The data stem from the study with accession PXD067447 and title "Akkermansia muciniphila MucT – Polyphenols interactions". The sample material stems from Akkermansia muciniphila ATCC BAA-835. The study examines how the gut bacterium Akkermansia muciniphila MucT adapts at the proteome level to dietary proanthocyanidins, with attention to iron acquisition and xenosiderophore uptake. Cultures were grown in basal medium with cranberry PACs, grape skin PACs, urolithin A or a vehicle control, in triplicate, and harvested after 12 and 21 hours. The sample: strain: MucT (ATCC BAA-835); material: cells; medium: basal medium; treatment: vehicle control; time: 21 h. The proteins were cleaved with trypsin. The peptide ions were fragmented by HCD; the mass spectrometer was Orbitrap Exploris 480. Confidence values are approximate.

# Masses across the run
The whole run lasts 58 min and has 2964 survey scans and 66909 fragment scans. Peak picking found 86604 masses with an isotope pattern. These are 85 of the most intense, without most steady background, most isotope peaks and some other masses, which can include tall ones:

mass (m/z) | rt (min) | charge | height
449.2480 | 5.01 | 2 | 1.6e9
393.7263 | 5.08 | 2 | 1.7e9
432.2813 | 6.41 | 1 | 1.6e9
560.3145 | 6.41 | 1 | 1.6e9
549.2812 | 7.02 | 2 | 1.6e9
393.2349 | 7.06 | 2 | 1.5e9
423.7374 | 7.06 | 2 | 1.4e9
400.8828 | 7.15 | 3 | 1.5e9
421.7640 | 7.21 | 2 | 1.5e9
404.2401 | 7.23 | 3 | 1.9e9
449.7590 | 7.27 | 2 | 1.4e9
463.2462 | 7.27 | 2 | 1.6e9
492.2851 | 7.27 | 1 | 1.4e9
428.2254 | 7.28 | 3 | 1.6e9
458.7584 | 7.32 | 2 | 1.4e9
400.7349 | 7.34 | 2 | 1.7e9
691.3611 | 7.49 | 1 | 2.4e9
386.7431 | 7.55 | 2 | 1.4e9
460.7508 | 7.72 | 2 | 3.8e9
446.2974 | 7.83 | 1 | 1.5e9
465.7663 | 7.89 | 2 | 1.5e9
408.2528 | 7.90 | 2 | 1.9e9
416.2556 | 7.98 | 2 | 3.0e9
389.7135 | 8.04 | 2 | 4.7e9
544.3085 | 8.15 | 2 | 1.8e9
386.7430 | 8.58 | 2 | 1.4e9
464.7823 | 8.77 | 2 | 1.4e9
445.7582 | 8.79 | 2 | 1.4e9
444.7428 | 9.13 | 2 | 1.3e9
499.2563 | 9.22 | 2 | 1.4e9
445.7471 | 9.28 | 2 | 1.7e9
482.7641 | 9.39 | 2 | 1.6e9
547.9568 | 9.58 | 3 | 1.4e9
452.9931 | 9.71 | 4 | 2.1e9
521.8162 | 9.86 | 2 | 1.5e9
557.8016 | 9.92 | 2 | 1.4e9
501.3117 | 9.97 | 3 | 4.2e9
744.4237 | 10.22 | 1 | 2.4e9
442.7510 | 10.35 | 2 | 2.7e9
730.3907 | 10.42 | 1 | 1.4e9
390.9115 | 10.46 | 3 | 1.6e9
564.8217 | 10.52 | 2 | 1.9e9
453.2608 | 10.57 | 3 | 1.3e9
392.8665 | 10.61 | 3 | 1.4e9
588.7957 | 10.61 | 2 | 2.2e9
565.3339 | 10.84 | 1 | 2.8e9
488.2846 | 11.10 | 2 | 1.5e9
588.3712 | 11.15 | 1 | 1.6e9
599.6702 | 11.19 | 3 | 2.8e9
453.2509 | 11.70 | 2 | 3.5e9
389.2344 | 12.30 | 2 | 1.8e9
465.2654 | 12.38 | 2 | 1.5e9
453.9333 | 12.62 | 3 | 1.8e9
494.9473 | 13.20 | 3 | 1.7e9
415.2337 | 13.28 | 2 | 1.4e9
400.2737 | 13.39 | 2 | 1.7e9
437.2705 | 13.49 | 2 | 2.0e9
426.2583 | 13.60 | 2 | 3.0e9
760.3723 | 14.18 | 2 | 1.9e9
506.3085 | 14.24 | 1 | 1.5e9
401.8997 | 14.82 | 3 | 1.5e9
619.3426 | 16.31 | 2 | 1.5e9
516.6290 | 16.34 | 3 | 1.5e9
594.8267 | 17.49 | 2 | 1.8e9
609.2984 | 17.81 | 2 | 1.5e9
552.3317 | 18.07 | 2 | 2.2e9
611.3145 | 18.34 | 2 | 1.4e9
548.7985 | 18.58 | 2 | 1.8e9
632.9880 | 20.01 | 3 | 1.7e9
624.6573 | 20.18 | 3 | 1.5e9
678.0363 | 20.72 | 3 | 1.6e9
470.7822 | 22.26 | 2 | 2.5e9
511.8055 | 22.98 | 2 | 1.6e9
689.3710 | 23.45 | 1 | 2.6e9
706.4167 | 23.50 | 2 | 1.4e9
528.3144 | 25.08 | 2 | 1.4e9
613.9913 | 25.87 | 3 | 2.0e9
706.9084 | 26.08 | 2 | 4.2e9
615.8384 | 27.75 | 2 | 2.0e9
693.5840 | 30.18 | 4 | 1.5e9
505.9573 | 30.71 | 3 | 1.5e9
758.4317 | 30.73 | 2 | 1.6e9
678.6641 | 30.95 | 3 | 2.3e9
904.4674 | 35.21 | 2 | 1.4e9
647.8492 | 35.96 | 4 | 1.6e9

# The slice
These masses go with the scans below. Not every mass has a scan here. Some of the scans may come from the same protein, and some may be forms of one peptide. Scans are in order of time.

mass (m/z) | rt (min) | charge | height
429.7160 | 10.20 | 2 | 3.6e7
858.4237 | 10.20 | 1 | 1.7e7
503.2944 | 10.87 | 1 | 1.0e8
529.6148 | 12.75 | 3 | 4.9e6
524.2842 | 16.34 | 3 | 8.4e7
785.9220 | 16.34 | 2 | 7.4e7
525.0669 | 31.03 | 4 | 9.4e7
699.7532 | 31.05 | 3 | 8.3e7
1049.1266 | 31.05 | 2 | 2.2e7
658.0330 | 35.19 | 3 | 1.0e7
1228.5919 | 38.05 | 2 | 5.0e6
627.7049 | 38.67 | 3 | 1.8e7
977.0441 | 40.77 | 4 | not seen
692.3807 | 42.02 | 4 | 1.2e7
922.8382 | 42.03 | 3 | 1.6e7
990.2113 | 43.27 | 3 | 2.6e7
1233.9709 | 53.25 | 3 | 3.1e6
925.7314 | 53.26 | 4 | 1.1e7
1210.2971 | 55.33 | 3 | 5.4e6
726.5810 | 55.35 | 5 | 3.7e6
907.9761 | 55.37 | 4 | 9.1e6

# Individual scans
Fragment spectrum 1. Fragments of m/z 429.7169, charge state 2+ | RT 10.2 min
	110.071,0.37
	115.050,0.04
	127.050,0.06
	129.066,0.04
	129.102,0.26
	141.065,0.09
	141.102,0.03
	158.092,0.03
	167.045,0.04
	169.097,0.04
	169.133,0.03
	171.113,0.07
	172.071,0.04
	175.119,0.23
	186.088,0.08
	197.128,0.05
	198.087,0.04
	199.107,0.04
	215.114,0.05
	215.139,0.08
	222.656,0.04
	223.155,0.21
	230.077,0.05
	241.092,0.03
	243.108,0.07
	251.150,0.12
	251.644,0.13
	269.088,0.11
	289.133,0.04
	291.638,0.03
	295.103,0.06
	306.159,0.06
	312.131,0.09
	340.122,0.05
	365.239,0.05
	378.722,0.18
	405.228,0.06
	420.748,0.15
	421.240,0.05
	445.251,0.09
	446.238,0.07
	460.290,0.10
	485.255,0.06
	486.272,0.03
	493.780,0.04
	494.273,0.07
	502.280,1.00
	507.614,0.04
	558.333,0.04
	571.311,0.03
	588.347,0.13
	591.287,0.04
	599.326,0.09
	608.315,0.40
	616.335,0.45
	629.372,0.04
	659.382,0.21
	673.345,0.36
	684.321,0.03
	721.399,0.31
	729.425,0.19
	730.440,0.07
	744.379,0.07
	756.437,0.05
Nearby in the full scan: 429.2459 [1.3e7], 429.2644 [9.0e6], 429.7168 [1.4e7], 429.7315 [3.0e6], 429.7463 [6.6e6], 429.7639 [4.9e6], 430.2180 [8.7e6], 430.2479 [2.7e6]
Peptide: GGAGNPVMR, confident, 99%
Protein: Trypsin-like protein serine protease typically periplasmic contain C-terminal PDZ domain-like protein (Amuc_0670, B2UPX2)
Marked peaks: b2 115.050, a3 158.092, y1 175.119, b3 186.088, a4 215.114, b4 243.108, y4^2 251.644, y2-17 289.133, y2 306.159, b5-17 340.122, y3 405.228, y4-17 485.255, y4 502.280, y6 673.345, y7 744.379
Likely also present: TPAQTALR, charge 2, m/z 429.25; its peaks: b2 199.107, y4 460.290, y5 588.347, y6 659.382, y7 756.437

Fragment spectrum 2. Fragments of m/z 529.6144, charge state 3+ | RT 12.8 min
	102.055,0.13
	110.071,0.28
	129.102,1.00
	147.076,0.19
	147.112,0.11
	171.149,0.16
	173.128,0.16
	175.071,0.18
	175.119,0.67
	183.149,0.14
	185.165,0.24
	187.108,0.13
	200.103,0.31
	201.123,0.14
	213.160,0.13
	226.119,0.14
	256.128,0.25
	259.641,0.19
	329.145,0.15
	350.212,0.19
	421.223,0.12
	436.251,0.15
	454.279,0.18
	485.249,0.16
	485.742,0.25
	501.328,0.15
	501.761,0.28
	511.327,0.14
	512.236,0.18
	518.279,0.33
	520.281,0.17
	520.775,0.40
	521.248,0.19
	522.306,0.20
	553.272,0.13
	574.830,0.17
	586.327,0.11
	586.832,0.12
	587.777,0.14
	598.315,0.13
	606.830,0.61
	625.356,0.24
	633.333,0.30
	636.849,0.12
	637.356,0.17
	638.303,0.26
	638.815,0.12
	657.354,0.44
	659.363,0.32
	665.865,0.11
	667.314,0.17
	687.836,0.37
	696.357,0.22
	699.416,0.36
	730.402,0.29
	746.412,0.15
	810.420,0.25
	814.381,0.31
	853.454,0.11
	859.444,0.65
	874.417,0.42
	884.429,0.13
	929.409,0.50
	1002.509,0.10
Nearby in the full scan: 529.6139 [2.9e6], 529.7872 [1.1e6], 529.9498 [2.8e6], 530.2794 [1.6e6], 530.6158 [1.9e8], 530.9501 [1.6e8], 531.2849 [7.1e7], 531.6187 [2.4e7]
Peptide: SSVTPLKGGAGNPVM[Oxidation]R, confident, 99%
Protein: Trypsin-like protein serine protease typically periplasmic contain C-terminal PDZ domain-like protein (Amuc_0670, B2UPX2)
Marked peaks: a2 147.076, b2 175.071, y1 175.119, b3-18 256.128, y4^2 259.641, y3 421.223, y4-64 454.279, y10^2 501.761, y4 518.279, y12-64^2 574.830, y12-17^2 598.315, y12^2 606.830, y13-64^2 625.356, y13^2 657.354, y9-64 810.420, y9 874.417, y10 1002.509

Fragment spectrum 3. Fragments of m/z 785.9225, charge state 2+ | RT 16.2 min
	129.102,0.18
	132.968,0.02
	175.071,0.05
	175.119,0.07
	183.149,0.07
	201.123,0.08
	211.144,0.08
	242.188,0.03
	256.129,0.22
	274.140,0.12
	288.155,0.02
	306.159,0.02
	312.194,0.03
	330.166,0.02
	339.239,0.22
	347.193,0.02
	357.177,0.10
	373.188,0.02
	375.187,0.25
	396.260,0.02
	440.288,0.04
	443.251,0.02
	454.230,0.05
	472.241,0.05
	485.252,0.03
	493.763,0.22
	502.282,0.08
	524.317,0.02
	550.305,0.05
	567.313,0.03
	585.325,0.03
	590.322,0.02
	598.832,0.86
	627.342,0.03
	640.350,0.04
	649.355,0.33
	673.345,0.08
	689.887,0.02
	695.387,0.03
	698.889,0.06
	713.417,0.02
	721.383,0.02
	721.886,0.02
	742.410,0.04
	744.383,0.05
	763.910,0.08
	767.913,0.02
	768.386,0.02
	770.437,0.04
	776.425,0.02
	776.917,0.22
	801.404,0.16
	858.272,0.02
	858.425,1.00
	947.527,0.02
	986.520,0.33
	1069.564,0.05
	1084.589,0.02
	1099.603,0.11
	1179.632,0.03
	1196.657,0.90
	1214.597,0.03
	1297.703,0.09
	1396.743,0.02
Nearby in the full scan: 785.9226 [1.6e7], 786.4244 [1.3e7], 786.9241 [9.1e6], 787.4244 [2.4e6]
Against scan 2, this peptide measures about 15.99 Da lighter. Shared peaks include scan 2's b2 and y1. Moved by the same mass, divided by the ion's charge: scan 2's y4 to 502.282, y9 to 858.425, y10 to 986.520, y10^2 to 493.763, y12^2 to 598.832.
Peptide: SSVTPLKGGAGNPVMR, confident, 99%
Protein: Trypsin-like protein serine protease typically periplasmic contain C-terminal PDZ domain-like protein (Amuc_0670, B2UPX2)
Marked peaks: b2 175.071, y1 175.119, int. PL-28 183.149, int. VT 201.123, int. PL 211.144, int. LK 242.188, b3-18 256.129, b3 274.140, int. SVT 288.155, y2 306.159, int. TPL 312.194, int. PLK 339.239, a4 347.193, b4-18 357.177, b4 375.187, int. PLKG 396.260, int. TPLK 440.288, b5-18 454.230, b5 472.241, y4-17 485.252, y10^2 493.763, y4 502.282, int. PLKGGA 524.317, y11^2 550.305, b6-18 567.313, b6 585.325, y12-17^2 590.322, y12^2 598.832, y13-18^2 640.350, y13^2 649.355, y6 673.345, y14-18^2 689.887, y14^2 698.889, b7 713.417, y15^2 742.410, y7 744.383, b8 770.437, precursor-18^2 776.917, y8 801.404, y9 858.425, y10 986.520, b12 1069.564, y11 1099.603, y12-17 1179.632, y12 1196.657, y13 1297.703

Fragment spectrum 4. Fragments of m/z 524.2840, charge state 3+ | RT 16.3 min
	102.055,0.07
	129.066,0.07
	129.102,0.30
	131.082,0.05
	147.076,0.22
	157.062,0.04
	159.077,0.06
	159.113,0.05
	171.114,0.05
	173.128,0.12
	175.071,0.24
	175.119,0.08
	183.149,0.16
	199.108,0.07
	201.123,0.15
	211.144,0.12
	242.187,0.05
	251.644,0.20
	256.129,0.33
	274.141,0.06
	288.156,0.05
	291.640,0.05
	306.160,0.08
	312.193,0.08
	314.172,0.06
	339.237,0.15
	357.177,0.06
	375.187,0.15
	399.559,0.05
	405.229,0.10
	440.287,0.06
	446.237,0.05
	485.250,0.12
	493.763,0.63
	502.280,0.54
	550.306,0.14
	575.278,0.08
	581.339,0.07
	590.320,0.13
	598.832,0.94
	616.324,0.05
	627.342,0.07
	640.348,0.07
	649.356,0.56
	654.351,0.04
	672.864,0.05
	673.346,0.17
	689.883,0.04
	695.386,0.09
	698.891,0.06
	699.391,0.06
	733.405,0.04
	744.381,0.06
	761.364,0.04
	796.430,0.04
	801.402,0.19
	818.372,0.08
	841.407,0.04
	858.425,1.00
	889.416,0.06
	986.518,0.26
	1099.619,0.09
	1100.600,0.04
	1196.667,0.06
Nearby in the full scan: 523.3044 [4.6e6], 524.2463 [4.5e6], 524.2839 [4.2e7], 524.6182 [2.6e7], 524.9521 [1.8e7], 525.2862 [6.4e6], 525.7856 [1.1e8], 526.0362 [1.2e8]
The same neutral mass as scan 3, at another charge and at about the same time. Shared peaks include that scan's y9, y10, y10^2, y11^2, y12, y12^2, y13^2 and y14^2.
Peptide: SSVTPLKGGAGNPVMR, confident, 99%
Protein: Trypsin-like protein serine protease typically periplasmic contain C-terminal PDZ domain-like protein (Amuc_0670, B2UPX2)
Marked peaks: int. GA 129.066, a2 147.076, b2-18 157.062, int. TP-28 171.114, int. VT-28 173.128, b2 175.071, y1 175.119, int. PL-28 183.149, int. TP 199.108, int. VT 201.123, int. PL 211.144, int. LK 242.187, y4^2 251.644, b3-18 256.129, b3 274.141, int. SVT 288.156, y2 306.160, int. TPL 312.193, int. PLK 339.237, b4-18 357.177, b4 375.187, y3 405.229, int. TPLK 440.287, y4-17 485.250, y10^2 493.763, y4 502.280, y11^2 550.306, y12-17^2 590.320, y12^2 598.832, y5 616.324, y13-18^2 640.348, y13^2 649.356, y6 673.346, y14-18^2 689.883, y14^2 698.891, y14^2 isotope 699.391, y15-18^2 733.405, y7 744.381, y8 801.402, y9 858.425, y10 986.518, y12 1196.667

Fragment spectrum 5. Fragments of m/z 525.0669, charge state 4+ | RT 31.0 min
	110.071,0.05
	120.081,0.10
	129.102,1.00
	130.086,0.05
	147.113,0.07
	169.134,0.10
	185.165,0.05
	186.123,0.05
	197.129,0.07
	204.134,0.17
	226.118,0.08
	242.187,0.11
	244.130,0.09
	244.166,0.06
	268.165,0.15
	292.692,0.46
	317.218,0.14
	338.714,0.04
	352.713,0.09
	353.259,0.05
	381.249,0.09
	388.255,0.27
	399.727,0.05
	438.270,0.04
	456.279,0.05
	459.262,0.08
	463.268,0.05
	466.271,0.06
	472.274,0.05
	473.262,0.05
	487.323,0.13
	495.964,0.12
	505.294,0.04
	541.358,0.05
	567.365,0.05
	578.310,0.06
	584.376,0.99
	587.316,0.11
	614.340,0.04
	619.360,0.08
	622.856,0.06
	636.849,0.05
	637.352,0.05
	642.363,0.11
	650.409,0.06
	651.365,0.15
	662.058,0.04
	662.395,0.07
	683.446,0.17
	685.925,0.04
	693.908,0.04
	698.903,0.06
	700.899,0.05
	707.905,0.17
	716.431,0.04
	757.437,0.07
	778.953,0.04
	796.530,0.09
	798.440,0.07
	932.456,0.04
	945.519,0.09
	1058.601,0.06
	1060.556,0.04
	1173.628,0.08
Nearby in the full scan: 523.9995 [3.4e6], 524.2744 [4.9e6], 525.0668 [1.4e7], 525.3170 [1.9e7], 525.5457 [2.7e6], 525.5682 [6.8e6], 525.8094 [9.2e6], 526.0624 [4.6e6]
Peptide: LKNGKDAAFLDKLVPVALGK, confident, 99%
Protein: Trypsin-like protein serine protease typically periplasmic contain C-terminal PDZ domain-like protein (Amuc_0670, B2UPX2)
Marked peaks: imm F 120.081, y1-18 129.102, y1-17 130.086, y1 147.113, int. VP-28 169.134, y2-18 186.123, int. VP 197.129, y2 204.134, b2 242.187, int. KD 244.130, y5^2 244.166, int. PVA 268.165, y6^2 292.692, y3 317.218, int. PVAL 381.249, y4 388.255, b8^2 399.727, int. PVALG 438.270, int. DKLV 456.279, b13^3 472.274, b9^2 473.262, y5 487.323, b14^3 505.294, b11-18^2 578.310, y6 584.376, b11^2 587.316, y18^3 619.360, b12-18^2 642.363, y12^2 650.409, b12^2 651.365, y19^3 662.058, y19^3 isotope 662.395, y7 683.446, y13^2 685.925, b13-18^2 698.903, b13^2 707.905, b14^2 757.437, y15^2 778.953, y8 796.530, b8 798.440, b9 945.519, b10 1058.601, b11 1173.628

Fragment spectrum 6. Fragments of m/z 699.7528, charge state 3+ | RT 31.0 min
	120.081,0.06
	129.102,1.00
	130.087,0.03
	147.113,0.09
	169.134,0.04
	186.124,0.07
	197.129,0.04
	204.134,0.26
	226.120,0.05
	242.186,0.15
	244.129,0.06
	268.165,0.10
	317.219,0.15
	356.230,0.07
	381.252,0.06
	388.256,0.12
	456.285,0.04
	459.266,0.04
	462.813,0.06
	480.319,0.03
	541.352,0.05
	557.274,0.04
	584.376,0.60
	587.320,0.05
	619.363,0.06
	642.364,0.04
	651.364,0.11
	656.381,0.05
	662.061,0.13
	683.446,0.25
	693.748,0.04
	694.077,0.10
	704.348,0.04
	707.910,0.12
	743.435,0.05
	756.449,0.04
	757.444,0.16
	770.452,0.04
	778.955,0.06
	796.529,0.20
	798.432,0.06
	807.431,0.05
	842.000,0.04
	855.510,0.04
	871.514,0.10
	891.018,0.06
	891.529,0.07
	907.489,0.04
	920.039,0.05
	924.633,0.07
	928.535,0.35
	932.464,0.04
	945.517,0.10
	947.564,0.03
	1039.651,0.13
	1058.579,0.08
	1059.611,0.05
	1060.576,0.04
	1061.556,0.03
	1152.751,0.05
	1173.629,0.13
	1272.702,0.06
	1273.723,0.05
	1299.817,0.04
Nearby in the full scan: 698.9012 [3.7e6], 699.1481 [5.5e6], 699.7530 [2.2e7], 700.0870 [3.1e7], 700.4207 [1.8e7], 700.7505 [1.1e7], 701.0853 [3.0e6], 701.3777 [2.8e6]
The same neutral mass as scan 5, at another charge and at about the same time. Shared peaks include that scan's y3, y4, y6, y7, y8, y15^2, y18^3 and y19^3.
Peptide: LKNGKDAAFLDKLVPVALGK, confident, 99%
Protein: Trypsin-like protein serine protease typically periplasmic contain C-terminal PDZ domain-like protein (Amuc_0670, B2UPX2)
Marked peaks: imm F 120.081, y1-18 129.102, y1-17 130.087, y1 147.113, int. VP-28 169.134, y2-18 186.124, int. VP 197.129, y2 204.134, b2 242.186, int. KD 244.129, int. PVA 268.165, y3 317.219, b3 356.230, int. PVAL 381.252, y4 388.256, int. DKLV 456.285, y9^2 462.813, b5 541.352, y6 584.376, b11^2 587.320, y18^3 619.363, b12-18^2 642.364, b12^2 651.364, b6 656.381, y19^3 662.061, y7 683.446, precursor-18^3 693.748, precursor-17^3 694.077, b13^2 707.910, b14^2 757.444, y15-17^2 770.452, y15^2 778.955, y8 796.529, b16^2 855.510, y17^2 871.514, b17^2 891.018, y9 924.633, y18^2 928.535, b9 945.517, b18^2 947.564, y10 1039.651, y11 1152.751, b11 1173.629, y12 1299.817

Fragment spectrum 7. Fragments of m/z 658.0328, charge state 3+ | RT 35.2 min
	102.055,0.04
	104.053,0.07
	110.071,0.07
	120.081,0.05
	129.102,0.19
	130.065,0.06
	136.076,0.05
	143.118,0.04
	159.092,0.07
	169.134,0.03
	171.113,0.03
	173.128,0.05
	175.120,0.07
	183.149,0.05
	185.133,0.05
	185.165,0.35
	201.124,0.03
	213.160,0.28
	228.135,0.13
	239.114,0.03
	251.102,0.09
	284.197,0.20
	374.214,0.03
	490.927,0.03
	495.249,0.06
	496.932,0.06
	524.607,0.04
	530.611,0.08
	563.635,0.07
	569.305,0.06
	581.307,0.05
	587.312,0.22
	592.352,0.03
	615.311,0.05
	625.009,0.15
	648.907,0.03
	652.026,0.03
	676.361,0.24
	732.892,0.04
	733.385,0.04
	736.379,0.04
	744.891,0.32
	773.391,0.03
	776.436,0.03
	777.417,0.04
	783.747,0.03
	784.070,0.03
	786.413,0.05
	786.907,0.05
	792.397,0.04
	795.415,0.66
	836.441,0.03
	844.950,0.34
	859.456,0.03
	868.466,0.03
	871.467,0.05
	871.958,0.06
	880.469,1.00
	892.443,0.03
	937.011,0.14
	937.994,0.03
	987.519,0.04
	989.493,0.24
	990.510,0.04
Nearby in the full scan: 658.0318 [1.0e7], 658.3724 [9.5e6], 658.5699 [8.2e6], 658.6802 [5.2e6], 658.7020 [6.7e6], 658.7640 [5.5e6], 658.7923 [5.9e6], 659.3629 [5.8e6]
Peptide: VLAVTHTMISRFLEQAR, confident, 99%
Protein: Trypsin-like protein serine protease typically periplasmic contain C-terminal PDZ domain-like protein (Amuc_0670, B2UPX2)
Marked peaks: imm E 102.055, imm M 104.053, imm H 110.071, imm F 120.081, int. AV-28 143.118, int. AV 171.113, int. VT-28 173.128, y1 175.120, a2 185.165, int. VT 201.124, b2 213.160, int. TH 239.114, b3 284.197, y3 374.214, y14^3 563.635, y15^3 587.312, y16^3 625.009, precursor-18^3 652.026, y11^2 676.361, y12-17^2 736.379, y12^2 744.891, y13-18^2 786.413, y13-17^2 786.907, y13^2 795.415, y14-17^2 836.441, y14^2 844.950, y15-18^2 871.467, y15-17^2 871.958, y15^2 880.469, y16^2 937.011

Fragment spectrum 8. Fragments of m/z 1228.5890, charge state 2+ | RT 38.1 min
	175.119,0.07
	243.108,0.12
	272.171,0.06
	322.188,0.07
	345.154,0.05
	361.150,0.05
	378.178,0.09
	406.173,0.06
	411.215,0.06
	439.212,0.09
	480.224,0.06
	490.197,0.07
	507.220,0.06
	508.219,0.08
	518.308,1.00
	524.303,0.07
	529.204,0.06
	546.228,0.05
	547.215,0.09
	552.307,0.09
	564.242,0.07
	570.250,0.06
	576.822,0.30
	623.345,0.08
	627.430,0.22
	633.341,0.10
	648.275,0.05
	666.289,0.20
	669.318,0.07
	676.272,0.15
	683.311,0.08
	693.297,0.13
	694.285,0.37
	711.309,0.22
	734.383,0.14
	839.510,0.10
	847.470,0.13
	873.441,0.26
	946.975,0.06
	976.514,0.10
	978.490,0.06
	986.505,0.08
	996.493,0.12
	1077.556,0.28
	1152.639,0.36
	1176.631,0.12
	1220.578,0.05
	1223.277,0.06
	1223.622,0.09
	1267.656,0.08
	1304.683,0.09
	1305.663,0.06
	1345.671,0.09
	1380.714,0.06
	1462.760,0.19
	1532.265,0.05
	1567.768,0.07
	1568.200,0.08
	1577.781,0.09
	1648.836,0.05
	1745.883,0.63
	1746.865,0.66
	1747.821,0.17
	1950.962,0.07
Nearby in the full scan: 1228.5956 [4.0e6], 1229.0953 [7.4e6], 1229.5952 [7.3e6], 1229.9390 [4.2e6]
Peptide: AGNYTGFPADGTQVTELTDPVFR, confident, 99%
Protein: Trypsin-like protein serine protease typically periplasmic contain C-terminal PDZ domain-like protein (Amuc_0670, B2UPX2)
Marked peaks: y1 175.119, b3 243.108, y2 322.188, a4 378.178, b4 406.173, b5-17 490.197, b5 507.220, y4 518.308, b6-18 546.228, b6-17 547.215, b6 564.242, int. PADGTQ 570.250, y5 633.341, a7 683.311, b7-18 693.297, b7-17 694.285, b7 711.309, y6 734.383, y7 847.470, y16^2 873.441, y17^2 946.975, y8 976.514, y9 1077.556, y10 1176.631, y11 1304.683, y13 1462.760, y14 1577.781, y15 1648.836, y16 1745.883
Likely also present: LGMHLAGTSQPEESISYFDEILDPSEPDPVRKK, charge 3, m/z 1229.28; its peaks: b4 439.212, y5 627.430, y7 839.510, b10 996.493, y10 1152.639

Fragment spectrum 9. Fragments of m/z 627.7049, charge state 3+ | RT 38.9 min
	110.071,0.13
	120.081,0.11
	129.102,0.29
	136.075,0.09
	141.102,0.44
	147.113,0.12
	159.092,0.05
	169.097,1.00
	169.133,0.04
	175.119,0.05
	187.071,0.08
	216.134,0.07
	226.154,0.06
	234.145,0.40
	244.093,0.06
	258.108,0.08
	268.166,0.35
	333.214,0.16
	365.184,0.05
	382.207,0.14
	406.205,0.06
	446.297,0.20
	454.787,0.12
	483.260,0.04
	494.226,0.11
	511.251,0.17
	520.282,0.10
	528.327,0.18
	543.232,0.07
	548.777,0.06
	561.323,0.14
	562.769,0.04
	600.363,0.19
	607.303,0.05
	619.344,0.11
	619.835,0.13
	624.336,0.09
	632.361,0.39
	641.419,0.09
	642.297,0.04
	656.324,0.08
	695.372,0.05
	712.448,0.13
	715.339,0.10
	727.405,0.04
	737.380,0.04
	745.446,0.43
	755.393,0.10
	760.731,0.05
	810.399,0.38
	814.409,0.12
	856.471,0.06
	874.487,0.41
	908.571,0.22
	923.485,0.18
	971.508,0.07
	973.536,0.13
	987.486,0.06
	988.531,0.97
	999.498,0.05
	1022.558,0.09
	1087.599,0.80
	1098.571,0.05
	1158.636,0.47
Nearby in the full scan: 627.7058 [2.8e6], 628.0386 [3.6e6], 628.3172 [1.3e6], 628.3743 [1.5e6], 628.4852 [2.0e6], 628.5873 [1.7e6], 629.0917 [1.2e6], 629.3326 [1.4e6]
Peptide: DAAFLDKLVPVALGKAPR, fairly confident, 90%
Protein: Trypsin-like protein serine protease typically periplasmic contain C-terminal PDZ domain-like protein (Amuc_0670, B2UPX2)
Marked peaks: imm F 120.081, y1 175.119, b2 187.071, b3 258.108, y9^2 454.787, y5 528.327, y6 641.419, y7 712.448, y9 908.571, b9 973.536

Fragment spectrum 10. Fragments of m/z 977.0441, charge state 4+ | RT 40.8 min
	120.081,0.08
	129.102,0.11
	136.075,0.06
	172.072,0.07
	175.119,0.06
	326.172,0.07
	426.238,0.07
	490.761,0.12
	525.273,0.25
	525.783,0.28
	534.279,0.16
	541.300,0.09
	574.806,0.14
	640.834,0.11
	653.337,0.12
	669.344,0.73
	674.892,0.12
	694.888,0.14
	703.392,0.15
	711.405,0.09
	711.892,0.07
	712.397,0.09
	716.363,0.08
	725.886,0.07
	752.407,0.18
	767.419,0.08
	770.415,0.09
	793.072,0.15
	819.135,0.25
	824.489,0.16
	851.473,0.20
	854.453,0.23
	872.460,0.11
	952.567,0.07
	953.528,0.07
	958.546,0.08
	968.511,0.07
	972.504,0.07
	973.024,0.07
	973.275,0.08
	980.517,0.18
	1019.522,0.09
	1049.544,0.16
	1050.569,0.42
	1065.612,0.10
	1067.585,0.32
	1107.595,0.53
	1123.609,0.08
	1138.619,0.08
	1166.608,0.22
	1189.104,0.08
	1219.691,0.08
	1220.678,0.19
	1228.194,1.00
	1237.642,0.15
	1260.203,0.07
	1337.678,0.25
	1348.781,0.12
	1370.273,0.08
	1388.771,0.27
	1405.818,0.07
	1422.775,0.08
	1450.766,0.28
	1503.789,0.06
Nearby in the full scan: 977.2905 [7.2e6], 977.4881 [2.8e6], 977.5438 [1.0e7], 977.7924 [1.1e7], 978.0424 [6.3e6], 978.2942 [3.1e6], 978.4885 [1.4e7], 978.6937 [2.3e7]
Peptide: AGVRPGDVVESVNGIPLDSKGLIKDPALGPVSANFLFR, fairly confident, 90%
Protein: Trypsin-like protein serine protease typically periplasmic contain C-terminal PDZ domain-like protein (Amuc_0670, B2UPX2)
Marked peaks: imm F 120.081, int. NG 172.072, y1 175.119, int. PLD 326.172, b9^2 426.238, b10^2 490.761, b11-18^2 525.273, b11^2 534.279, int. PLDSK 541.300, b12-18^2 574.806, b13^2 640.834, b7 653.337, b14^2 669.344, y13^2 694.888, b15^2 725.886, b8 752.407, y6 767.419, y23^3 819.135, b9 851.473, y7 854.453, y8 953.528, b10 980.517, b11-18 1049.544, y9 1050.569, y20^2 1065.612, y10 1107.595, a12 1138.619, b12 1166.608, y11 1220.678, y23^2 1228.194, b14 1337.678, y26^2 1370.273, y13 1388.771, a15 1422.775, b15 1450.766, y14 1503.789

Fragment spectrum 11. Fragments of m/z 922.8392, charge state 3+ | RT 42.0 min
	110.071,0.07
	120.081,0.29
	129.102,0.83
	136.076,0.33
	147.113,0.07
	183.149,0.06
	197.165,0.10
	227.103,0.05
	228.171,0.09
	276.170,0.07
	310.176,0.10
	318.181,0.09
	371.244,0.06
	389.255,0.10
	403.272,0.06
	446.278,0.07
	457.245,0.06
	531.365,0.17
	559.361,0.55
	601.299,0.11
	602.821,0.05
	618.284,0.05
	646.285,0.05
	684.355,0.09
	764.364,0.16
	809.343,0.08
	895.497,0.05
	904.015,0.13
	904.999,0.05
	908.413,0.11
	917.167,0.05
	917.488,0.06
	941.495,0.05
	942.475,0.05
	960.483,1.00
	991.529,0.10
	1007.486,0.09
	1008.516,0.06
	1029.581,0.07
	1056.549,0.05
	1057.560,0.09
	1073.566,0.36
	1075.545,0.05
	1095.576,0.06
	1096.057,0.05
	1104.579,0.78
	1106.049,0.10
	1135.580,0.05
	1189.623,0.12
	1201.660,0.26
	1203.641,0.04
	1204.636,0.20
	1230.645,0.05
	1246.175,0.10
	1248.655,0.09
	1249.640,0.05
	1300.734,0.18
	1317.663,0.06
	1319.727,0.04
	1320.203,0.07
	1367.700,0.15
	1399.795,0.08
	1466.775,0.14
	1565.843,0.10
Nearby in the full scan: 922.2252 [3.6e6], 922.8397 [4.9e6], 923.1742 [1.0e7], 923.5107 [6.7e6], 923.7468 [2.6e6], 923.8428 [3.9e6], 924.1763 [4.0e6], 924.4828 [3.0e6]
Peptide: KFLGLPETGGGFYVVKLPVYGSFYK, confident, 99%
Protein: Trypsin-like protein serine protease typically periplasmic contain C-terminal PDZ domain-like protein (Amuc_0670, B2UPX2)
Marked peaks: imm F 120.081, y1-18 129.102, imm Y 136.076, y1 147.113, int. PE 227.103, int. VK 228.171, b2 276.170, y2 310.176, int. FLG 318.181, b3-18 371.244, b3 389.255, b4 446.278, y3 457.245, a5 531.365, b5 559.361, y5 601.299, b12^2 602.821, b13^2 684.355, y6 764.364, b17-17^2 895.497, b17^2 904.015, precursor-17^3 917.167, y8-18 942.475, y8 960.483, y18^2 991.529, y9-17 1056.549, b11 1057.560, y9 1073.566, y20-18^2 1095.576, y20-17^2 1096.057, y20^2 1104.579, y22^2 1189.623, y10 1201.660, b12 1204.636, y23^2 1246.175, y11 1300.734, b13 1367.700, y12 1399.795, b14 1466.775, b15 1565.843

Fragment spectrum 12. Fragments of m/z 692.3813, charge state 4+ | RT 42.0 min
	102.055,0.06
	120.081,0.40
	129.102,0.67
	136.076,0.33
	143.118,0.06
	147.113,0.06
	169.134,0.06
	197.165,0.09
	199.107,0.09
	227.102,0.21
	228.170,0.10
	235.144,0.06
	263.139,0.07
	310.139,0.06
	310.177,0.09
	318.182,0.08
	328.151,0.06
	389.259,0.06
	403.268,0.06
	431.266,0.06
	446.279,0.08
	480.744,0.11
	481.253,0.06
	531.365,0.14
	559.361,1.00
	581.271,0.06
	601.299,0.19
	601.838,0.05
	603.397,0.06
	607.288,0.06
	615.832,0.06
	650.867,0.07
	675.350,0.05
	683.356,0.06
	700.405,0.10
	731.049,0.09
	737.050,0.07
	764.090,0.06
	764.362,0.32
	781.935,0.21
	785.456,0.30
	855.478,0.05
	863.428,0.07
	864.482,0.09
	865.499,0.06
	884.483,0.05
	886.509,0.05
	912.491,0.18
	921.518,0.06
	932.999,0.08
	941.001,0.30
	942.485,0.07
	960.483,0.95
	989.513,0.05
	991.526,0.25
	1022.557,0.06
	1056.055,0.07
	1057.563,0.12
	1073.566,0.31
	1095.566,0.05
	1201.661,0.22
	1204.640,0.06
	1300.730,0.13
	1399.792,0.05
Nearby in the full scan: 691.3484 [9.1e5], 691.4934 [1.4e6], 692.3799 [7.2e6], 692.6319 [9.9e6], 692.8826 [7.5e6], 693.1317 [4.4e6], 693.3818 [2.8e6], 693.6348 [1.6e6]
Same neutral mass as scan 11, at another charge and at about the same time. Recurring here: scan 11's y5, y6, y8, y9, y10, y11, y12 and y18^2.
Peptide: KFLGLPETGGGFYVVKLPVYGSFYK, confident, 99%
Protein: Trypsin-like protein serine protease typically periplasmic contain C-terminal PDZ domain-like protein (Amuc_0670, B2UPX2)
Marked peaks: imm E 102.055, imm F 120.081, y1-18 129.102, imm Y 136.076, y1 147.113, int. PE-28 199.107, int. PE 227.102, int. VK 228.170, int. YV-28 235.144, int. YV 263.139, int. PET-18 310.139, y2 310.177, int. FLG 318.182, int. PET 328.151, b3 389.259, int. FLGL 431.266, b4 446.279, y8^2 480.744, a5 531.365, b5 559.361, y5 601.299, y11^2 650.867, b13-18^2 675.350, y12^2 700.405, y6 764.362, y13^2 781.935, b7 785.456, y14^2 855.478, y7 863.428, b8 886.509, y16^2 912.491, y17^2 941.001, y8 960.483, y18^2 991.526, y19^2 1056.055, b11 1057.563, y9 1073.566, y20-18^2 1095.566, y10 1201.661, b12 1204.640, y11 1300.730, y12 1399.792

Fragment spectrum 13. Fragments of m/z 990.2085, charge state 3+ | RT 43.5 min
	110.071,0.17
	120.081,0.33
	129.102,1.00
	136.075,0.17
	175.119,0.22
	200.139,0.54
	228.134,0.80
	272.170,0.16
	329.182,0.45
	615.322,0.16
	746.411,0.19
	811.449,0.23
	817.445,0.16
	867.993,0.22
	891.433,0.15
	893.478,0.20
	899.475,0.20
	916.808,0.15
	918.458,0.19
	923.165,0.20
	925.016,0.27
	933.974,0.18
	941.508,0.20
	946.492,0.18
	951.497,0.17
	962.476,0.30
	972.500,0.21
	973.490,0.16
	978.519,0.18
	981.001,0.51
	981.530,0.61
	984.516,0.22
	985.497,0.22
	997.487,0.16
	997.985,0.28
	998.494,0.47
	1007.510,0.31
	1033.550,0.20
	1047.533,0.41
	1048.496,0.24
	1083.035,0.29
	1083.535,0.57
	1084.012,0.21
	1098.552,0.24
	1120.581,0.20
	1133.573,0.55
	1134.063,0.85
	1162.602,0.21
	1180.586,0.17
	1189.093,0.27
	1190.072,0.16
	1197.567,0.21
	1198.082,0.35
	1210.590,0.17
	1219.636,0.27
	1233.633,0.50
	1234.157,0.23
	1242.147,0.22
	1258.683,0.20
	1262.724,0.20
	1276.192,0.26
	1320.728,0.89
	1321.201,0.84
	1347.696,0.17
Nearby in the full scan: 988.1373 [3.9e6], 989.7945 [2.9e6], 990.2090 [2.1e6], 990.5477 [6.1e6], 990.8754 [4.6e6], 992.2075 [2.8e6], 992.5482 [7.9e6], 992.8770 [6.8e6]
Peptide: NLTPEQLKGRLEELLNISSSNEKTAIA, fairly confident, 90%
Protein: Diadenylate cyclase (dacA, B2UNC7)
Marked peaks: a2 200.139, b2 228.134, b3 329.182, y7 746.411, b14^2 811.449, b15^2 867.993, b16^2 925.016, b9 981.530, precursor-17^3 984.516, y10 1007.510, y11 1120.581, b22^2 1233.633, y24^2 1320.728, y13 1347.696

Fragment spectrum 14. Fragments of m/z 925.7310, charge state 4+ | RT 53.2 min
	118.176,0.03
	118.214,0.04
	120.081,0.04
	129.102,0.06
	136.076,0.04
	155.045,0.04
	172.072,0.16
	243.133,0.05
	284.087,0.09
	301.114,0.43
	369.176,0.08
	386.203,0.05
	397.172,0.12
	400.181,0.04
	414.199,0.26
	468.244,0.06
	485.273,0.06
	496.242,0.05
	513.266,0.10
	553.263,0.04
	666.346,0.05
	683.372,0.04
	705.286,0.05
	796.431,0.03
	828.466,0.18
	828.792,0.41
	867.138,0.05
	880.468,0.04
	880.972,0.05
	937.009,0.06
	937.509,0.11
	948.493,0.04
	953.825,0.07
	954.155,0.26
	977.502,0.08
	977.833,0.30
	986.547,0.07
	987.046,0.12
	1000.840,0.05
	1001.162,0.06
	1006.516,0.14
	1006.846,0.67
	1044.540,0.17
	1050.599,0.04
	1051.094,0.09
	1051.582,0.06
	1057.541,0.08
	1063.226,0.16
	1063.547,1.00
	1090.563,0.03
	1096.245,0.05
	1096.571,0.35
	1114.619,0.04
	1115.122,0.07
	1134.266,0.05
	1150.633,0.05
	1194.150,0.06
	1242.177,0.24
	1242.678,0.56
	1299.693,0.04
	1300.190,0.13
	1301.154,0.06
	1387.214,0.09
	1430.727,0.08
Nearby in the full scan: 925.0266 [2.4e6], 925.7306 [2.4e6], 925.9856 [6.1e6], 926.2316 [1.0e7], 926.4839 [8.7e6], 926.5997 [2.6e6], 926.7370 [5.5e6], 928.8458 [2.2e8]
Peptide: GNELVGLSASC[Propionamide]DPSAQKVLAVTHTMISRFLEQAR, doubtful, 35%
Protein: Trypsin-like protein serine protease typically periplasmic contain C-terminal PDZ domain-like protein (Amuc_0670, B2UPX2), if the peptide is right
Marked peaks: imm F 120.081, b2-17 155.045, b2 172.072, b3-17 284.087, b3 301.114, a4 386.203, b4-17 397.172, b4 414.199, a5 485.273, b5-17 496.242, b5 513.266, b6-17 553.263, b7-17 666.346, b7 683.372, y22^3 828.466, y15^2 880.468, y15^2 isotope 880.972, y16^2 937.009, y16^2 isotope 937.509, y25^3 953.825, y26^3 977.502, y17^2 986.547, y17^2 isotope 987.046, b20^2 1006.516, y18^2 1050.599, y18^2 isotope 1051.094, y29^3 1063.226, y30^3 1096.245, y19^2 1114.619, y19^2 isotope 1115.122, y22^2 1242.177, y22^2 isotope 1242.678, y23^2 1299.693

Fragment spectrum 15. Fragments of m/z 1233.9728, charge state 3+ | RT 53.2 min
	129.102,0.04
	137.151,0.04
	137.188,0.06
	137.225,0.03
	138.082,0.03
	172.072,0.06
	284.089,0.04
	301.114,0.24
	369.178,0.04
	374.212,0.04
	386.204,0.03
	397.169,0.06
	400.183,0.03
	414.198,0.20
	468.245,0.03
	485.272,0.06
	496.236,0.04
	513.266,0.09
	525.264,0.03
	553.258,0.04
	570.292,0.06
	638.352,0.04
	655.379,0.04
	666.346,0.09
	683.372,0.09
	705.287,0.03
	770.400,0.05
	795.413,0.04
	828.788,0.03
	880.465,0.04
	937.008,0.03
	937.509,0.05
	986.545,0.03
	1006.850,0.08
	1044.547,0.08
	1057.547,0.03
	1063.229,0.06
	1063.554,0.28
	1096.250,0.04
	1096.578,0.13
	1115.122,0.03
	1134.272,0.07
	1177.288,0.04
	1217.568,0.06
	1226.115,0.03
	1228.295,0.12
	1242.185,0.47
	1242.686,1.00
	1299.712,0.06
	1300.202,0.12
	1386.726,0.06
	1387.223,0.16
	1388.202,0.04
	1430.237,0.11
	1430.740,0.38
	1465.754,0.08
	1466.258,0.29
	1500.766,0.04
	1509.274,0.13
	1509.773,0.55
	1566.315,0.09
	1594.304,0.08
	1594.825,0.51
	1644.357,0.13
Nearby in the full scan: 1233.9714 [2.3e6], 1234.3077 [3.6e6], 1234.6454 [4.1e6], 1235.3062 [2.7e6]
Peptide: GNELVGLSASC[Propionamide]DPSAQKVLAVTHTMISRFLEQAR, tentative, 40%
Protein: Trypsin-like protein serine protease typically periplasmic contain C-terminal PDZ domain-like protein (Amuc_0670, B2UPX2), if the peptide is right
Marked peaks: b2 172.072, b3-17 284.089, b3 301.114, y3 374.212, a4 386.204, b4-17 397.169, b4 414.198, a5 485.272, b5-17 496.236, b5 513.266, b6-17 553.258, b6 570.292, a7 655.379, b7-17 666.346, b7 683.372, b8 770.400, y13^2 795.413, y15^2 880.465, y16^2 937.008, y16^2 isotope 937.509, y17^2 986.545, precursor-17^3 1228.295, y22^2 1242.185, y22^2 isotope 1242.686, y23^2 1299.712, y24^2 1386.726, y24^2 isotope 1387.223, y25^2 1430.237, y26^2 1465.754, y27-17^2 1500.766, y27^2 1509.274, y29^2 1594.304

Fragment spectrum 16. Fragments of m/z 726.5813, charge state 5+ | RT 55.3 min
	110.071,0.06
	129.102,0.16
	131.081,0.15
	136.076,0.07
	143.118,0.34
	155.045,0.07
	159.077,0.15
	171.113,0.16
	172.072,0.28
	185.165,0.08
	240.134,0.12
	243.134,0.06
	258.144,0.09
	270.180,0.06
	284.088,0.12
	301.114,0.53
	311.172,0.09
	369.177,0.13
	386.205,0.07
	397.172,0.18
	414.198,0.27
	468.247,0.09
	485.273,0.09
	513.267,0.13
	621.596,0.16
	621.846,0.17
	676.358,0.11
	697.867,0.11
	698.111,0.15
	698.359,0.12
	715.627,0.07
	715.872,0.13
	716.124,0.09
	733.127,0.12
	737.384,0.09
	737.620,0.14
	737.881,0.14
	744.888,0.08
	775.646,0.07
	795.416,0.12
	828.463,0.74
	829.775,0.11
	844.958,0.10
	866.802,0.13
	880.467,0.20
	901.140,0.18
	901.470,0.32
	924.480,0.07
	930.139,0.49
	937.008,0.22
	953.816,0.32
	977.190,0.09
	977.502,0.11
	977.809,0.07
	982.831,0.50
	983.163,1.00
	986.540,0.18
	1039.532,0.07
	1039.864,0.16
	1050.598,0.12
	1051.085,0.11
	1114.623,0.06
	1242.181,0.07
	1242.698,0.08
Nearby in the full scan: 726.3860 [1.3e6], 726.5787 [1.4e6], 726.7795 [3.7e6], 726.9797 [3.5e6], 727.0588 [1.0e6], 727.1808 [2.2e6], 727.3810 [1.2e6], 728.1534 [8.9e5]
Against scan 7, the neutral mass is about 1656.79 Da heavier. Recurring here: scan 7's y11^2, y12^2, y13^2, y14^2, y15^2 and y16^2.
Peptide: GNELVGLSASCDPSAQKVLAVTHTMISRFLEQAR, confident, 99%
Protein: Trypsin-like protein serine protease typically periplasmic contain C-terminal PDZ domain-like protein (Amuc_0670, B2UPX2)
Marked peaks: imm H 110.071, int. SA-28 131.081, int. GL-28 143.118, b2-17 155.045, int. SA 159.077, int. GL 171.113, b2 172.072, int. GLS-18 240.134, int. EL 243.134, int. GLS 258.144, int. LVG 270.180, b3-17 284.088, b3 301.114, a4 386.205, b4-17 397.172, b4 414.198, a5 485.273, b5 513.267, y11^2 676.358, y12^2 744.888, y13^2 795.416, y22^3 828.463, y14^2 844.958, y23^3 866.802, y15^2 880.467, y24^3 901.140, y24^3 isotope 901.470, y25^3 930.139, y16^2 937.008, y26^3 953.816, y27^3 982.831, y27^3 isotope 983.163, y17^2 986.540, y29^3 1039.532, y29^3 isotope 1039.864, y18^2 1050.598, y19^2 1114.623, y22^2 1242.181

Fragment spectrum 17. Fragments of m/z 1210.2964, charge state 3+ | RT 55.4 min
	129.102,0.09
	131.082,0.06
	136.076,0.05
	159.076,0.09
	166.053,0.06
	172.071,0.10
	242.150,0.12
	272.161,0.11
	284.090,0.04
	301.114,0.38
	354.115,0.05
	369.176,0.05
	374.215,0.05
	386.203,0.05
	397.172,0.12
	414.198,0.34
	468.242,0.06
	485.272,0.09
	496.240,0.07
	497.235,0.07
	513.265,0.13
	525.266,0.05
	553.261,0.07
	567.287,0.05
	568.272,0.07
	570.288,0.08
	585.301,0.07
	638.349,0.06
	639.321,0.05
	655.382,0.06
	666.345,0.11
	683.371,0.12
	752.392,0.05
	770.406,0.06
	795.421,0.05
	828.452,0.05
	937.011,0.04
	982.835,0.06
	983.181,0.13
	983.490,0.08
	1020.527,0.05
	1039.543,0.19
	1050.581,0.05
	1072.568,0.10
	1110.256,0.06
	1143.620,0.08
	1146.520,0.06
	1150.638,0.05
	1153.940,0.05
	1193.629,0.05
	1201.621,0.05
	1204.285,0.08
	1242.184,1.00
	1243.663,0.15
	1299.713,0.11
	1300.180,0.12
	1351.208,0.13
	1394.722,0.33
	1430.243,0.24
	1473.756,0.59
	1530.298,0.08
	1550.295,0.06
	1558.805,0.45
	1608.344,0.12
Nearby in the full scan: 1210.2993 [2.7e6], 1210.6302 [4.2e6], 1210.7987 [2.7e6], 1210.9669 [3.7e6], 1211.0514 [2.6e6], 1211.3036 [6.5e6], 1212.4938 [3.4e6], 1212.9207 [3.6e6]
Same neutral mass as scan 16, at another charge and at about the same time. Recurring here: that scan's b2, b3, b4, b5, y13^2, y16^2, y18^2 and y22^2.
Peptide: GNELVGLSASCDPSAQKVLAVTHTMISRFLEQAR, fairly confident, 90%
Protein: Trypsin-like protein serine protease typically periplasmic contain C-terminal PDZ domain-like protein (Amuc_0670, B2UPX2)
Marked peaks: int. SA-28 131.082, int. SA 159.076, b2 172.071, int. LSA 272.161, b3-17 284.090, b3 301.114, y3 374.215, a4 386.203, b4-17 397.172, b4 414.198, a5 485.272, b5-17 496.240, b5 513.265, b6-17 553.261, b6 570.288, a7 655.382, b7-17 666.345, b7 683.371, b8-18 752.392, b8 770.406, y13^2 795.421, y16^2 937.011, b21^2 1020.527, y18^2 1050.581, y31^3 1110.256, b12 1146.520, precursor-18^3 1204.285, y22^2 1242.184, y23^2 1299.713, y24^2 1351.208, y25^2 1394.722, y26^2 1430.243, y27^2 1473.756, y28^2 1530.298, y29-17^2 1550.295, y29^2 1558.805, y30^2 1608.344

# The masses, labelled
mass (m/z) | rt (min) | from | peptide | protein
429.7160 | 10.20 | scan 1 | GGAGNPVMR | Trypsin-like protein serine protease typically periplasmic contain C-terminal PDZ domain-like protein (B2UPX2)
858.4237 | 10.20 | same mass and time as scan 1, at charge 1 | GGAGNPVMR | Trypsin-like protein serine protease typically periplasmic contain C-terminal PDZ domain-like protein (B2UPX2)
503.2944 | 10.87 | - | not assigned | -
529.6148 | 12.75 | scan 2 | SSVTPLKGGAGNPVM[Oxidation]R | Trypsin-like protein serine protease typically periplasmic contain C-terminal PDZ domain-like protein (B2UPX2)
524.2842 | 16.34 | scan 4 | SSVTPLKGGAGNPVMR | Trypsin-like protein serine protease typically periplasmic contain C-terminal PDZ domain-like protein (B2UPX2)
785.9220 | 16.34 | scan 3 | SSVTPLKGGAGNPVMR | Trypsin-like protein serine protease typically periplasmic contain C-terminal PDZ domain-like protein (B2UPX2)
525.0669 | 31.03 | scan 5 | LKNGKDAAFLDKLVPVALGK | Trypsin-like protein serine protease typically periplasmic contain C-terminal PDZ domain-like protein (B2UPX2)
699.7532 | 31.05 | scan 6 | LKNGKDAAFLDKLVPVALGK | Trypsin-like protein serine protease typically periplasmic contain C-terminal PDZ domain-like protein (B2UPX2)
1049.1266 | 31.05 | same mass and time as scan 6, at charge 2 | LKNGKDAAFLDKLVPVALGK | Trypsin-like protein serine protease typically periplasmic contain C-terminal PDZ domain-like protein (B2UPX2)
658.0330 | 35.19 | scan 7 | VLAVTHTMISRFLEQAR | Trypsin-like protein serine protease typically periplasmic contain C-terminal PDZ domain-like protein (B2UPX2)
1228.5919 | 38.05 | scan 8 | AGNYTGFPADGTQVTELTDPVFR | Trypsin-like protein serine protease typically periplasmic contain C-terminal PDZ domain-like protein (B2UPX2)
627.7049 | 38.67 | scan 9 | DAAFLDKLVPVALGKAPR | Trypsin-like protein serine protease typically periplasmic contain C-terminal PDZ domain-like protein (B2UPX2)
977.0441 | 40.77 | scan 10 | AGVRPGDVVESVNGIPLDSKGLIKDPALGPVSANFLFR | Trypsin-like protein serine protease typically periplasmic contain C-terminal PDZ domain-like protein (B2UPX2)
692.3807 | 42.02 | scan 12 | KFLGLPETGGGFYVVKLPVYGSFYK | Trypsin-like protein serine protease typically periplasmic contain C-terminal PDZ domain-like protein (B2UPX2)
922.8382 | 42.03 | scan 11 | KFLGLPETGGGFYVVKLPVYGSFYK | Trypsin-like protein serine protease typically periplasmic contain C-terminal PDZ domain-like protein (B2UPX2)
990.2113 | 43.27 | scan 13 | NLTPEQLKGRLEELLNISSSNEKTAIA | dacA
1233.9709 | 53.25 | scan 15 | GNELVGLSASC[Propionamide]DPSAQKVLAVTHTMISRFLEQAR (only a guess) | Trypsin-like protein serine protease typically periplasmic contain C-terminal PDZ domain-like protein (B2UPX2), if the peptide is right
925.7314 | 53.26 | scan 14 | GNELVGLSASC[Propionamide]DPSAQKVLAVTHTMISRFLEQAR (only a guess) | Trypsin-like protein serine protease typically periplasmic contain C-terminal PDZ domain-like protein (B2UPX2), if the peptide is right
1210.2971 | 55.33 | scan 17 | GNELVGLSASCDPSAQKVLAVTHTMISRFLEQAR | Trypsin-like protein serine protease typically periplasmic contain C-terminal PDZ domain-like protein (B2UPX2)
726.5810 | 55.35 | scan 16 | GNELVGLSASCDPSAQKVLAVTHTMISRFLEQAR | Trypsin-like protein serine protease typically periplasmic contain C-terminal PDZ domain-like protein (B2UPX2)
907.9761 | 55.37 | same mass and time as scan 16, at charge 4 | GNELVGLSASCDPSAQKVLAVTHTMISRFLEQAR | Trypsin-like protein serine protease typically periplasmic contain C-terminal PDZ domain-like protein (B2UPX2)

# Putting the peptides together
- Scans 1, 2, 3, 4, 5, 6, 7, 8, 9, 10, 11, 12, 16 and 17: 9 peptides of Trypsin-like protein serine protease typically periplasmic contain C-terminal PDZ domain-like protein (Amuc_0670, B2UPX2). These scans cover residues 137-159 and 204-339 of its 526 residues. Scans 14 and 15 may belong here too.